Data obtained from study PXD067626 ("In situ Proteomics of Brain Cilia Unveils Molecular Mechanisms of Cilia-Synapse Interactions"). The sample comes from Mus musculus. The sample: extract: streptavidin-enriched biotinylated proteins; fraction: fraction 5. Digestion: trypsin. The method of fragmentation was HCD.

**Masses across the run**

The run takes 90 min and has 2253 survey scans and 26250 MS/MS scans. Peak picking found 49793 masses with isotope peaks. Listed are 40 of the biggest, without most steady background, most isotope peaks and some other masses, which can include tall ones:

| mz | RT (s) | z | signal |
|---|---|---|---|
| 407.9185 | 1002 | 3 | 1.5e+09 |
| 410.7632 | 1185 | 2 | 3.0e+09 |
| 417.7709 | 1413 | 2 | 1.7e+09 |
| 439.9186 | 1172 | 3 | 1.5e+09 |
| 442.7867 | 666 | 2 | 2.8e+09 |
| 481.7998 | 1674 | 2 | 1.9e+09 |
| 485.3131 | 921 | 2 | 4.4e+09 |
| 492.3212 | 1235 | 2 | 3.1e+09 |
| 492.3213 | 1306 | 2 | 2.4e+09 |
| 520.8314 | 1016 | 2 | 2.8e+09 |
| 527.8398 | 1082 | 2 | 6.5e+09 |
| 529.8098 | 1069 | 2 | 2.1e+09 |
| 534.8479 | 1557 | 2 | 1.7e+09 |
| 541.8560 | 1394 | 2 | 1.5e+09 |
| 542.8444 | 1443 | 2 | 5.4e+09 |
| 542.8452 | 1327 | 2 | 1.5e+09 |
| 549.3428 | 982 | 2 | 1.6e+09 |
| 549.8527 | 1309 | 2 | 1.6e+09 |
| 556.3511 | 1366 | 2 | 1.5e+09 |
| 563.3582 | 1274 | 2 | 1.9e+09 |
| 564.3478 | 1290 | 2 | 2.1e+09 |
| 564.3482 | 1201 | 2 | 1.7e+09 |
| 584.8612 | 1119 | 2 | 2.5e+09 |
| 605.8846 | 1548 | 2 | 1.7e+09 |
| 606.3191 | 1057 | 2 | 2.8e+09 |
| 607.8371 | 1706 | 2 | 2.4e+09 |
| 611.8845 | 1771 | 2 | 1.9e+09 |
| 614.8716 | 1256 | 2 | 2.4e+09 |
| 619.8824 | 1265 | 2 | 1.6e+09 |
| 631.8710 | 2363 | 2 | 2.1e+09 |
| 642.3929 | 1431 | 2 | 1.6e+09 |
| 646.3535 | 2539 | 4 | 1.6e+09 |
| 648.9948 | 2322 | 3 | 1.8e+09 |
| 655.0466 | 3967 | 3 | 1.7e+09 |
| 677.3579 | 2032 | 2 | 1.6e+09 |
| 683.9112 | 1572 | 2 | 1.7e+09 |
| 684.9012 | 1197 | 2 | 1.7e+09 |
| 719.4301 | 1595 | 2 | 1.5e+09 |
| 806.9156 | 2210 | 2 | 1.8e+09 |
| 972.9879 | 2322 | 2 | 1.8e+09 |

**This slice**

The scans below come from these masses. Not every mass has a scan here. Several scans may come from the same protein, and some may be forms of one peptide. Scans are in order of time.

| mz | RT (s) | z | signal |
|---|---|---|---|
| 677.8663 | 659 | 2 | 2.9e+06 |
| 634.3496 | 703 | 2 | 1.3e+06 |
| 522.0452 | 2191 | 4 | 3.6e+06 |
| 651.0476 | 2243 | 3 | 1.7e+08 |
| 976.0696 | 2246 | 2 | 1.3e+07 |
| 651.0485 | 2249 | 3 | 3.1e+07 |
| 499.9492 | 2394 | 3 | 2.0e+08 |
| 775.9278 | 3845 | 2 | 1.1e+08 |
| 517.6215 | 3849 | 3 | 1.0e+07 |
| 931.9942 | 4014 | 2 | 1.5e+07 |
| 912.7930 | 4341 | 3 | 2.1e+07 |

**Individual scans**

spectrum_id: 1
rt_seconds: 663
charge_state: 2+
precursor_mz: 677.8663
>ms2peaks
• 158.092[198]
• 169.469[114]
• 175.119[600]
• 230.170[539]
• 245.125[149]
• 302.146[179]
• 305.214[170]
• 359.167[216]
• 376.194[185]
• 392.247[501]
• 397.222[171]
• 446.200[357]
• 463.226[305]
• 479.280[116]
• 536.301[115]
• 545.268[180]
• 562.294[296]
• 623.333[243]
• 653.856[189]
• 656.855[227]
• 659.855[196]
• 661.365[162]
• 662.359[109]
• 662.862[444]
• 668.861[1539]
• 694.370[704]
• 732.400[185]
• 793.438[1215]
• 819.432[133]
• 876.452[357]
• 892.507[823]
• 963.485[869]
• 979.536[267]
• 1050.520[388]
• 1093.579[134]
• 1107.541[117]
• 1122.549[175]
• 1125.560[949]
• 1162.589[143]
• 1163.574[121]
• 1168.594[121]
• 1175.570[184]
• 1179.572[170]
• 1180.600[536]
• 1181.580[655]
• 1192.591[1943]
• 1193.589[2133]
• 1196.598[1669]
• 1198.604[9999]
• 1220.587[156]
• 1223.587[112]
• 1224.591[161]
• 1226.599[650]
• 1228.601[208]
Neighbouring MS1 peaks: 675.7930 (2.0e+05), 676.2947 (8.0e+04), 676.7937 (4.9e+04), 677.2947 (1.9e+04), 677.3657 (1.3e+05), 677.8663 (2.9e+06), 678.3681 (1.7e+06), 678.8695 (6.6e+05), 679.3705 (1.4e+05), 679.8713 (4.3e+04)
Call: (+304.21)-SSGSAVVSGGSR
Reliability: 99%
Matched peaks: 158.092 is y1-NH3+ | 175.119 is y1+ | 245.125 is y2-NH3+ | 302.146 is y3-NH3+ | 305.214 is whole tag | 359.167 is y4-NH3+ | 376.194 is y4+ | 392.247 is b1+ | 446.200 is y5-NH3+ | 463.226 is y5+ | 479.280 is b2+ | 536.301 is b3+ | 545.268 is y6-NH3+ | 562.294 is y6+ | 623.333 is b4+ | 661.365 is y7+ | 668.861 is prec-H2O++ | 694.370 is b5+ | 732.400 is y8+ | 793.438 is b6+ | 819.432 is y9+ | 876.452 is y10+ | 892.507 is b7+ | 963.485 is y11+ | 979.536 is b8+ | 1093.579 is b10+

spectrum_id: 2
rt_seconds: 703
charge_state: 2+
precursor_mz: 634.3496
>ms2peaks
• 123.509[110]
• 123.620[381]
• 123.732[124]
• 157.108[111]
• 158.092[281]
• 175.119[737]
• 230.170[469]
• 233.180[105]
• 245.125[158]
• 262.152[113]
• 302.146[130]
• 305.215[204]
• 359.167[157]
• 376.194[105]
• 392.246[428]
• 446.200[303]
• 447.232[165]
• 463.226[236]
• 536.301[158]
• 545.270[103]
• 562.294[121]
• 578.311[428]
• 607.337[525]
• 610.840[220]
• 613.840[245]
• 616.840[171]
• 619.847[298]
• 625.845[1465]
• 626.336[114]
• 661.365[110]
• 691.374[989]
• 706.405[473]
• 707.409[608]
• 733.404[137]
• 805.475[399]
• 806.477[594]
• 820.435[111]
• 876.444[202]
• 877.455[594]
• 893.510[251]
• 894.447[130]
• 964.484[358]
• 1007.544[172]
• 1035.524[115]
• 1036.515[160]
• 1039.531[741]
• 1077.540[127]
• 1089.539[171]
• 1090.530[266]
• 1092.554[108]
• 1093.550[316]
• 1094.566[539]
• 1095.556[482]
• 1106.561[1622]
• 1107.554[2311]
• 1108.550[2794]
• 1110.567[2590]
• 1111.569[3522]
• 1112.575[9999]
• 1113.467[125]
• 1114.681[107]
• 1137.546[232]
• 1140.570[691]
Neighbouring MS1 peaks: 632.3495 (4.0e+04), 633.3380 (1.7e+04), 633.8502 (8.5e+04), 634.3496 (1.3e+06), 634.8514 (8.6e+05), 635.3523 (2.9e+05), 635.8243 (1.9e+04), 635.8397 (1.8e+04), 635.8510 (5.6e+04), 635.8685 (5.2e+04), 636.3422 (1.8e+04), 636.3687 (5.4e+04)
Compared with scan 1, this peptide measures about 87.03 Da lighter. Shared peaks include scan 1's b1+, y1+, y4+, y5+, y6+ and y7+. Moved by the same mass: that scan's b4+ to 536.301 (b3+ here), b5+ to 607.337 (b4+ here), b6+ to 706.405 (b5+ here), b7+ to 805.475 (b6+ here).
Call: (+304.21)-SGSAVVSGGSR
Reliability: 99%
Matched peaks: 157.108 is y1-H2O+ | 158.092 is y1-NH3+ | 175.119 is y1+ | 245.125 is y2-NH3+ | 262.152 is y2+ | 302.146 is y3-NH3+ | 305.215 is whole tag | 359.167 is y4-NH3+ | 376.194 is y4+ | 392.246 is b1+ | 446.200 is y5-NH3+ | 463.226 is y5+ | 536.301 is b3+ | 545.270 is y6-NH3+ | 562.294 is y6+ | 607.337 is b4+ | 661.365 is y7+ | 706.405 is b5+ | 805.475 is b6+

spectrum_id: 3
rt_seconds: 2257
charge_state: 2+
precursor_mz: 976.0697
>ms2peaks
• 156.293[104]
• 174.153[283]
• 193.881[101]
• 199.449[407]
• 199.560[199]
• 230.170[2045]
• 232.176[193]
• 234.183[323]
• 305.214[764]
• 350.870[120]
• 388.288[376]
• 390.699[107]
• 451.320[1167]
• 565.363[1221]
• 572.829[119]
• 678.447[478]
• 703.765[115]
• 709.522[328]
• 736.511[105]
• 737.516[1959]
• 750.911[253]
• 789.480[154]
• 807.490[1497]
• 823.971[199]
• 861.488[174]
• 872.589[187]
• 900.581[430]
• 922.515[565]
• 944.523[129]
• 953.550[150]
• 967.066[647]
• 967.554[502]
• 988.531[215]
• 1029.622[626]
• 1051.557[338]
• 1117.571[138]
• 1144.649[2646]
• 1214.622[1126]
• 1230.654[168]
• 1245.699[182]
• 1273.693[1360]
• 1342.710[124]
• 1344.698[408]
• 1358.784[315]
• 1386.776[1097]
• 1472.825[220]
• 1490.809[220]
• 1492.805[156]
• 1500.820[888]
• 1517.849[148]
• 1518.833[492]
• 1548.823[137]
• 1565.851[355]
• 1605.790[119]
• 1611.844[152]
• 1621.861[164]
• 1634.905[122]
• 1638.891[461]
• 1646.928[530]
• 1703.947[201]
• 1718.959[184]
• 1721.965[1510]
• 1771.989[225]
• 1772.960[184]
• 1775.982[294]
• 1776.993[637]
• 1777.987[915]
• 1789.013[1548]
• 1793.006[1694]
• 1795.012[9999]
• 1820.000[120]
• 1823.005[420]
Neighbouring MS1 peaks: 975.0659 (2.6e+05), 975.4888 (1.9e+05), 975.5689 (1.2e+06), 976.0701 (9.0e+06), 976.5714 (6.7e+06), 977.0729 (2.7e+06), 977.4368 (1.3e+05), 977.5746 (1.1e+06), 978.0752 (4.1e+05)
Call: (+304.21)-K(+304.21)YEDEINK(+304.21)
Reliability: 99%
Matched peaks: 305.214 is whole tag | 451.320 is y1+ | 565.363 is y2+ | 572.829 is b4++ | 678.447 is y3+ | 709.522 is a1+ | 737.516 is b1+ | 750.911 is b7++ | 789.480 is y4-H2O+ | 807.490 is y4+ | 872.589 is a2+ | 900.581 is b2+ | 922.515 is y5+ | 967.066 is prec-H2O++ | 967.554 is prec-NH3++ | 1029.622 is b3+ | 1051.557 is y6+ | 1144.649 is b4+ | 1214.622 is y7+ | 1245.699 is a5+ | 1273.693 is b5+ | 1358.784 is a6+ | 1386.776 is b6+ | 1472.825 is a7+ | 1500.820 is b7+

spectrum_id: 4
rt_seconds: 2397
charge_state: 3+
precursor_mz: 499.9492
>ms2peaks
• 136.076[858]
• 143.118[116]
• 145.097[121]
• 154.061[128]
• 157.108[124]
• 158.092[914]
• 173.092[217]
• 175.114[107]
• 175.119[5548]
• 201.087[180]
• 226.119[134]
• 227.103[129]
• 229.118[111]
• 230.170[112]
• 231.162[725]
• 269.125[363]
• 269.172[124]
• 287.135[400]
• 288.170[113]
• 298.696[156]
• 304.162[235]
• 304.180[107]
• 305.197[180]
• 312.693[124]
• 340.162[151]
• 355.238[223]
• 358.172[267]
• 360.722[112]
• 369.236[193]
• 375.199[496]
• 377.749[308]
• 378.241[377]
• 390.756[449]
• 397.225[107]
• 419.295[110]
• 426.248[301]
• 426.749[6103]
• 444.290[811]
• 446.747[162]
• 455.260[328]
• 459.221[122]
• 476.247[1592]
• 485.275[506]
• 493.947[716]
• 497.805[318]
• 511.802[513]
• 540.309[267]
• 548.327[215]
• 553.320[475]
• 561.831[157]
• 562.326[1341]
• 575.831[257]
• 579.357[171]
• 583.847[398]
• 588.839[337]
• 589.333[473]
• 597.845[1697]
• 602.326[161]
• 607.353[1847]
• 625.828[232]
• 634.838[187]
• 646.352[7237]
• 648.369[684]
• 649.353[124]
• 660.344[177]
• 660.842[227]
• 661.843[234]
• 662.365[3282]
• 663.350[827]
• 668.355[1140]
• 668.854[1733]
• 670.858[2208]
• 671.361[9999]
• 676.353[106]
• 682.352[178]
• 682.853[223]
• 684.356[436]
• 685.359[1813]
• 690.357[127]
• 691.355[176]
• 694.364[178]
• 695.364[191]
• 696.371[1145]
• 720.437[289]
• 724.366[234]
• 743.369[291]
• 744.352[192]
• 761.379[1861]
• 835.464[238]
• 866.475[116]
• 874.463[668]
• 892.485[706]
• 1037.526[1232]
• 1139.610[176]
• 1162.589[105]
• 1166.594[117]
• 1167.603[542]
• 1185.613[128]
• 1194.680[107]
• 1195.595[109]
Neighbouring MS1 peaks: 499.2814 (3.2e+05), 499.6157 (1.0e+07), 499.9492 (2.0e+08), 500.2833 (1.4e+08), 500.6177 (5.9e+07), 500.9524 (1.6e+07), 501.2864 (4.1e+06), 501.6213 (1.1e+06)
Call: (+304.21)-RYLDGLTAER
Reliability: 99%
Matched peaks: 136.076 is imm(Y) | 145.097 is TA-CO internal | 157.108 is y1-H2O+ | 158.092 is y1-NH3+ | 173.092 is TA internal | 175.119 is y1+ | 201.087 is AE internal | 229.118 is LD internal | 231.162 is b1++ | 287.135 is y2-NH3+ | 304.162 is y2+ | 304.180 is b2-NH3++ | 312.693 is b2++ | 358.172 is y3-NH3+ | 360.722 is b3-NH3++ | 369.236 is b3++ | 375.199 is y3+ | 426.749 is b4++ | 446.747 is b5-NH3++ | 455.260 is b5++ | 459.221 is y4-NH3+ | 476.247 is y4+ | 493.947 is prec-H2O+++ | 511.802 is b6++ | 553.320 is b7-H2O++ | 562.326 is b7++ | 588.839 is b8-H2O++ | 589.333 is y5+ | 597.845 is b8++ | 607.353 is b2-NH3+ | 646.352 is y6+ | 662.365 is b9++ | 720.437 is b3-NH3+ | 743.369 is y7-H2O+ | 744.352 is y7-NH3+ | 761.379 is y7+ | 835.464 is b4-NH3+ | 874.463 is y8+ | 892.485 is b5-NH3+ | 1037.526 is y9+ | 1194.680 is b8+

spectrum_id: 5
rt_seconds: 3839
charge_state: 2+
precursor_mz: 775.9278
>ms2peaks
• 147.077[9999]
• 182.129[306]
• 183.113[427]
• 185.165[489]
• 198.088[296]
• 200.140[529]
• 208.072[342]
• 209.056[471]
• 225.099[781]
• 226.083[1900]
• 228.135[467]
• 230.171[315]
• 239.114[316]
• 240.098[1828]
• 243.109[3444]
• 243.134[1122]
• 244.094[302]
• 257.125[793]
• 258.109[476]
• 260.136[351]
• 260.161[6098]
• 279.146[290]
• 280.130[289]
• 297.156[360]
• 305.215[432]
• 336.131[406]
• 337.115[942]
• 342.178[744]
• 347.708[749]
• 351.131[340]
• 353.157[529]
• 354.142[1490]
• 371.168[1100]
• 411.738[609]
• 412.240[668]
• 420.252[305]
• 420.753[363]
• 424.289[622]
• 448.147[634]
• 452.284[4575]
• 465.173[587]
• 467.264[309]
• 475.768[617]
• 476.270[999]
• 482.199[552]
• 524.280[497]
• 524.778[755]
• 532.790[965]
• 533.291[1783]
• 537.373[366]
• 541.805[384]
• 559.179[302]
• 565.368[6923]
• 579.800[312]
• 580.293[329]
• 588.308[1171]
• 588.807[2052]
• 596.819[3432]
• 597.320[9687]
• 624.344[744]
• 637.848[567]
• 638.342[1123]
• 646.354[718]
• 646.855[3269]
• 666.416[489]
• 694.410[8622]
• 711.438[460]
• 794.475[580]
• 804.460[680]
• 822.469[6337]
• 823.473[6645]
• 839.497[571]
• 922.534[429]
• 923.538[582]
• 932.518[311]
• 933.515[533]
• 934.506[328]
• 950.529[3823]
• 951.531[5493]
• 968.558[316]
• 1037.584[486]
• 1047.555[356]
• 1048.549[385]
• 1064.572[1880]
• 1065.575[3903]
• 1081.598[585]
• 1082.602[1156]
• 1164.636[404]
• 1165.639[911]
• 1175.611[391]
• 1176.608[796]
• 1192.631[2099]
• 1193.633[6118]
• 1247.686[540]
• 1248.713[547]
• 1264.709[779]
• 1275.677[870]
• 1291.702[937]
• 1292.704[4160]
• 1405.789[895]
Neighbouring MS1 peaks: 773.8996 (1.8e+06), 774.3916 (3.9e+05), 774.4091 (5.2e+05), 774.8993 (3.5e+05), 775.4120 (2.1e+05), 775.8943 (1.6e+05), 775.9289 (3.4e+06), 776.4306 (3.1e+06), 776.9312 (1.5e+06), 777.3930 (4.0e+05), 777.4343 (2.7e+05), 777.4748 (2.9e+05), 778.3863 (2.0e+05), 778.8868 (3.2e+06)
Call: (+304.21)-FLEQQNQVLQ
Reliability: 99%
Matched peaks: 147.077 is y1+ | 243.134 is y2-NH3+ | 260.161 is y2+ | 305.215 is whole tag | 342.178 is NQV internal | 371.168 is QQN internal | 424.289 is a1+ | 452.284 is b1+ | 537.373 is a2+ | 565.368 is b2+ | 666.416 is a3+ | 694.410 is b3+ | 794.475 is a4+ | 804.460 is b4-H2O+ | 822.469 is b4+ | 823.473 is b4+ iso1 | 922.534 is a5+ | 932.518 is b5-H2O+ | 950.529 is b5+ | 1047.555 is b6-NH3+ | 1048.549 is b6-NH3+ iso1 | 1064.572 is b6+ | 1164.636 is a7+ | 1175.611 is b7-NH3+ | 1192.631 is b7+ | 1291.702 is b8+

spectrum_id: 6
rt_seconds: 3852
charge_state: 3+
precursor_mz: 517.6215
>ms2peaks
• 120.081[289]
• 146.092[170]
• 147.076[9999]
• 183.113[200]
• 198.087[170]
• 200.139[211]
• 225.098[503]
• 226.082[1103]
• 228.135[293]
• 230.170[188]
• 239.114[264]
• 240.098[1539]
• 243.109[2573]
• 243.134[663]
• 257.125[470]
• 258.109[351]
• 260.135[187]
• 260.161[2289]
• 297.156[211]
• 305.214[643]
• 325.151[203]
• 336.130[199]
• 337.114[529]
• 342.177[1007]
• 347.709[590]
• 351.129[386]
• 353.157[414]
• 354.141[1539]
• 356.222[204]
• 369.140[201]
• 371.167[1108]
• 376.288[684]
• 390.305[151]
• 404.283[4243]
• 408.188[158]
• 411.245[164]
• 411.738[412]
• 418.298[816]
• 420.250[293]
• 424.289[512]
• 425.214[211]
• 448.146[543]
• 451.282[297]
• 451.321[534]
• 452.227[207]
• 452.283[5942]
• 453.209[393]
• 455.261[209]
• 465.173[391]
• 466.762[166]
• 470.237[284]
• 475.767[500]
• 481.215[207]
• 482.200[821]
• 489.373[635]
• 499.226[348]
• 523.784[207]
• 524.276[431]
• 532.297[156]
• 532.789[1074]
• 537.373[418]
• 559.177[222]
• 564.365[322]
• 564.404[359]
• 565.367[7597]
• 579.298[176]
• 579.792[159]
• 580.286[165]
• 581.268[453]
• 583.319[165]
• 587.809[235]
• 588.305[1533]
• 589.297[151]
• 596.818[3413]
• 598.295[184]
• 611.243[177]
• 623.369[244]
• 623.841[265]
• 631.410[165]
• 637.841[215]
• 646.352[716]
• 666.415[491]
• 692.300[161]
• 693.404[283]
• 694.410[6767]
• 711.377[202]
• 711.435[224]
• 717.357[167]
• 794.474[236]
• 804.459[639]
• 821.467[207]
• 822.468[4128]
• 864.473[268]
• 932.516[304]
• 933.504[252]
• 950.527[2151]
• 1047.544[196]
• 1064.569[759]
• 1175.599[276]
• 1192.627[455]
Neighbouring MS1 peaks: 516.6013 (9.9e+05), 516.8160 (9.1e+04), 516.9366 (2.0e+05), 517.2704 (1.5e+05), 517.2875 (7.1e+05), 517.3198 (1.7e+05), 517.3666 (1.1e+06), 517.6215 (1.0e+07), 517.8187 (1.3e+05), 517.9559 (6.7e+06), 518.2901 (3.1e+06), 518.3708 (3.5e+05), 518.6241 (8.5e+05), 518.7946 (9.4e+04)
Same neutral mass as scan 5, in a different charge state and at about the same time. Recurring here: that scan's b2+, b3+, b4+, b5+, b6+, b7+, y1+ and y2+.
Call: (+304.21)-FLEQQNQVLQ
Reliability: 99%
Matched peaks: 120.081 is imm(F) | 147.076 is y1+ | 200.139 is QV-CO internal | 228.135 is QV internal | 240.098 is EQ-H2O internal | 243.109 is QN internal | 243.134 is y2-NH3+ | 257.125 is QQ internal | 258.109 is EQ internal | 260.161 is y2+ | 305.214 is whole tag | 342.177 is NQV internal | 371.167 is QQN internal | 424.289 is a1+ | 452.283 is b1+ | 455.261 is NQVL internal | 470.237 is QNQV internal | 499.226 is QQNQ internal | 537.373 is a2+ | 565.367 is b2+ | 666.415 is a3+ | 694.410 is b3+ | 794.474 is a4+ | 804.459 is b4-H2O+ | 822.468 is b4+ | 932.516 is b5-H2O+ | 933.504 is b5-NH3+ | 950.527 is b5+ | 1047.544 is b6-NH3+ | 1064.569 is b6+ | 1175.599 is b7-NH3+ | 1192.627 is b7+

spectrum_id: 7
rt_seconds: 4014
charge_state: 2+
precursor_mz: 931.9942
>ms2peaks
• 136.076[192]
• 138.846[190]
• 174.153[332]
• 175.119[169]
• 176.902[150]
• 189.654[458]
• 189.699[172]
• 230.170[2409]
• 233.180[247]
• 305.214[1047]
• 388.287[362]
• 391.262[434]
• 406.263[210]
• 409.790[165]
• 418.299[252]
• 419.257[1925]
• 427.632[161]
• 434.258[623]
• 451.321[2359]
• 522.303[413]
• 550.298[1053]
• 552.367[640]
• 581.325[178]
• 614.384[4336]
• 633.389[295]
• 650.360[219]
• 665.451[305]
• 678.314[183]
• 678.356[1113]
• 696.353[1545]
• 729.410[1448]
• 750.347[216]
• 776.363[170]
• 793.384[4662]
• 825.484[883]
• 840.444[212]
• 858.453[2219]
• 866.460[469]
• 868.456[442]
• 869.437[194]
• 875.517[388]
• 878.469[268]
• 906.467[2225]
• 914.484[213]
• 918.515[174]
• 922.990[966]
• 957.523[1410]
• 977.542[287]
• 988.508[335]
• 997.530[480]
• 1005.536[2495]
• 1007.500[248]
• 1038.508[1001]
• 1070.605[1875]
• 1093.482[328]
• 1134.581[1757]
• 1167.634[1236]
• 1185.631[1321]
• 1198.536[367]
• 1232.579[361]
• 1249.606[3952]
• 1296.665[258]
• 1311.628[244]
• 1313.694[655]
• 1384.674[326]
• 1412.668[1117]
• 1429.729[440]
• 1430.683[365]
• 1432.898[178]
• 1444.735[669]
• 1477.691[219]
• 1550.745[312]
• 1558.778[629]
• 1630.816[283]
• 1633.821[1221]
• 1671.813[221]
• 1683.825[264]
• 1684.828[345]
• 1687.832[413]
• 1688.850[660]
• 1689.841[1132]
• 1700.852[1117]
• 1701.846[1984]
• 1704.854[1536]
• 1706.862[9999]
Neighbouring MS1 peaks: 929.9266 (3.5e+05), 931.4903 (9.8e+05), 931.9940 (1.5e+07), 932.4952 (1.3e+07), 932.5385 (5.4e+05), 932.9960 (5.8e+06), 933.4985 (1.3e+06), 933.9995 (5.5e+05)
Call: (+304.21)-NMQDLVEDYK(+304.21)
Reliability: 99%
Matched peaks: 136.076 is imm(Y) | 305.214 is whole tag | 391.262 is a1+ | 419.257 is b1+ | 451.321 is y1+ | 522.303 is a2+ | 550.298 is b2+ | 614.384 is y2+ | 650.360 is a3+ | 678.356 is b3+ | 729.410 is y3+ | 776.363 is b4-NH3+ | 793.384 is b4+ | 840.444 is y4-H2O+ | 858.453 is y4+ | 878.469 is a5+ | 906.467 is b5+ | 922.990 is prec-H2O++ | 957.523 is y5+ | 977.542 is a6+ | 988.508 is b6-NH3+ | 1005.536 is b6+ | 1070.605 is y6+ | 1134.581 is b7+ | 1185.631 is y7+ | 1232.579 is b8-NH3+ | 1249.606 is b8+ | 1296.665 is y8-NH3+ | 1313.694 is y8+ | 1384.674 is a9+ | 1412.668 is b9+ | 1444.735 is y9+

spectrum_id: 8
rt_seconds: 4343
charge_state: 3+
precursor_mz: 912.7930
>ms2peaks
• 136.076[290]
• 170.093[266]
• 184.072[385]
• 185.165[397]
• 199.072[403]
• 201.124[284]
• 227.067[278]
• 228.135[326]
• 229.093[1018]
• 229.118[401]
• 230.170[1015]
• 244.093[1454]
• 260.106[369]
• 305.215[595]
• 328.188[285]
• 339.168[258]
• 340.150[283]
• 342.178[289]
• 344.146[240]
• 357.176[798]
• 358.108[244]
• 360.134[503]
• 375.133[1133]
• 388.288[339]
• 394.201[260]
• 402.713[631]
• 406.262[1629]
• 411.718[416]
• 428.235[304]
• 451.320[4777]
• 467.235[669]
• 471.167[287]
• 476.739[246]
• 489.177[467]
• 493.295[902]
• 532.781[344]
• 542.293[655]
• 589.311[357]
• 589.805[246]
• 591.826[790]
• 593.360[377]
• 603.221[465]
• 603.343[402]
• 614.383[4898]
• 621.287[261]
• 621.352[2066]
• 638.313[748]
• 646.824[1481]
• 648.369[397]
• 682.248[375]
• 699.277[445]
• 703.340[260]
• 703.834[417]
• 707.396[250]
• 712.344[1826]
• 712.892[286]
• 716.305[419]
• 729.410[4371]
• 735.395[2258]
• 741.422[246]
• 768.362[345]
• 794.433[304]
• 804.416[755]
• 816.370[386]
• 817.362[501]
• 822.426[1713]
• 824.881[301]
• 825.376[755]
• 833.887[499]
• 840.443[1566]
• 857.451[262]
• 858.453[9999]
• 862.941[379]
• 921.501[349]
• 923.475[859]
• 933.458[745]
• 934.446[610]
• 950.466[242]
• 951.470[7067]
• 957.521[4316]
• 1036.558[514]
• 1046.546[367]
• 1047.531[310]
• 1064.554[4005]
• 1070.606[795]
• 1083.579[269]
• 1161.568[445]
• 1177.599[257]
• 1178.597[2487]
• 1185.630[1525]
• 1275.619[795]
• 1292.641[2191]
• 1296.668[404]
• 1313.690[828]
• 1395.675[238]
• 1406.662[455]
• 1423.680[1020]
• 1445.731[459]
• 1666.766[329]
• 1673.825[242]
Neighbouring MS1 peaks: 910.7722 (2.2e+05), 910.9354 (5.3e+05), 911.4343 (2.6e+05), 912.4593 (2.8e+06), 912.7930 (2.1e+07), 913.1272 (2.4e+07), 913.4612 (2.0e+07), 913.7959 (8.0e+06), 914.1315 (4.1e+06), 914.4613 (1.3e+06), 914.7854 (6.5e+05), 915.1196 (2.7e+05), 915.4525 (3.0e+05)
Relative to scan 7, this peptide measures about 873.38 Da heavier. The peaks in common include that scan's y1+, y2+, y3+, y4+, y5+, y6+, y7+ and y8+. Shifted by that mass: that scan's b1+ to 1292.641 (b9+ here), b2+ to 1423.680 (b10+ here), b4+ to 1666.766 (b12+ here).
Call: (+304.21)-TSQNSELNNMQDLVEDYK(+304.21)
Reliability: 99%
Matched peaks: 136.076 is imm(Y) | 201.124 is DL-CO internal | 228.135 is LN internal | 229.093 is NN internal | 229.118 is DL internal | 244.093 is QD internal | 260.106 is MQ internal | 305.215 is whole tag | 328.188 is DLV internal | 339.168 is ELN-H2O internal | 342.178 is LNN internal | 344.146 is VED internal | 357.176 is ELN internal | 360.134 is NNM internal | 375.133 is MQD internal | 406.262 is b1+ | 451.320 is y1+ | 489.177 is NMQD internal | 493.295 is b2+ | 593.360 is a3+ | 603.343 is b3-H2O+ | 614.383 is y2+ | 621.352 is b3+ | 707.396 is a4+ | 729.410 is y3+ | 735.395 is b4+ | 794.433 is a5+ | 804.416 is b5-H2O+ | 822.426 is b5+ | 840.443 is y4-H2O+ | 858.453 is y4+ | 923.475 is a6+ | 933.458 is b6-H2O+ | 934.446 is b6-NH3+ | 951.470 is b6+ | 957.521 is y5+ | 1036.558 is a7+ | 1046.546 is b7-H2O+ | 1047.531 is b7-NH3+ | 1064.554 is b7+ | 1070.606 is y6+ | 1161.568 is b8-NH3+ | 1178.597 is b8+ | 1185.630 is y7+ | 1275.619 is b9-NH3+ | 1292.641 is b9+ | 1296.668 is y8-NH3+ | 1313.690 is y8+ | 1406.662 is b10-NH3+ | 1423.680 is b10+ | 1666.766 is b12+

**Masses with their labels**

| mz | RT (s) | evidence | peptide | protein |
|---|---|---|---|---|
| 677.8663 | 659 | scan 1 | (+304.21)-SSGSAVVSGGSR | KRT2 of Homo sapiens (or a close relative), a contaminant |
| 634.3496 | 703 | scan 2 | (+304.21)-SGSAVVSGGSR | KRT2 of Homo sapiens (or a close relative), a contaminant |
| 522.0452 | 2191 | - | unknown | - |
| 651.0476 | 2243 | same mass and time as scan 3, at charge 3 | (+304.21)-K(+304.21)YEDEINK(+304.21) | KRT2 of Homo sapiens (or a close relative), a contaminant |
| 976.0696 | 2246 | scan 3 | (+304.21)-K(+304.21)YEDEINK(+304.21) | KRT2 of Homo sapiens (or a close relative), a contaminant |
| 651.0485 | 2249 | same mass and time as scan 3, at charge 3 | (+304.21)-K(+304.21)YEDEINK(+304.21) | KRT2 of Homo sapiens (or a close relative), a contaminant |
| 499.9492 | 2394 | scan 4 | (+304.21)-RYLDGLTAER | KRT2 of Homo sapiens (or a close relative), a contaminant |
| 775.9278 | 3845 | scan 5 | (+304.21)-FLEQQNQVLQ | KRT2 of Homo sapiens (or a close relative), a contaminant |
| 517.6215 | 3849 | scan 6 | (+304.21)-FLEQQNQVLQ | KRT2 of Homo sapiens (or a close relative), a contaminant |
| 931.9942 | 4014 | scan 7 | (+304.21)-NMQDLVEDYK(+304.21) | KRT2 of Homo sapiens (or a close relative), a contaminant |
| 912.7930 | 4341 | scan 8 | (+304.21)-TSQNSELNNMQDLVEDYK(+304.21) | KRT2 of Homo sapiens (or a close relative), a contaminant |

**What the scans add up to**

- Scans 1, 2, 3, 4, 5, 6, 7 and 8: 7 peptides of Keratin, type II cytoskeletal 2 epidermal (KRT2, P35908, Homo sapiens), a common contaminant. These scans cover residues 23-34, 198-207, 238-265 and 267-274 of its 639 residues. 2 of the peptides could also come from a close relative.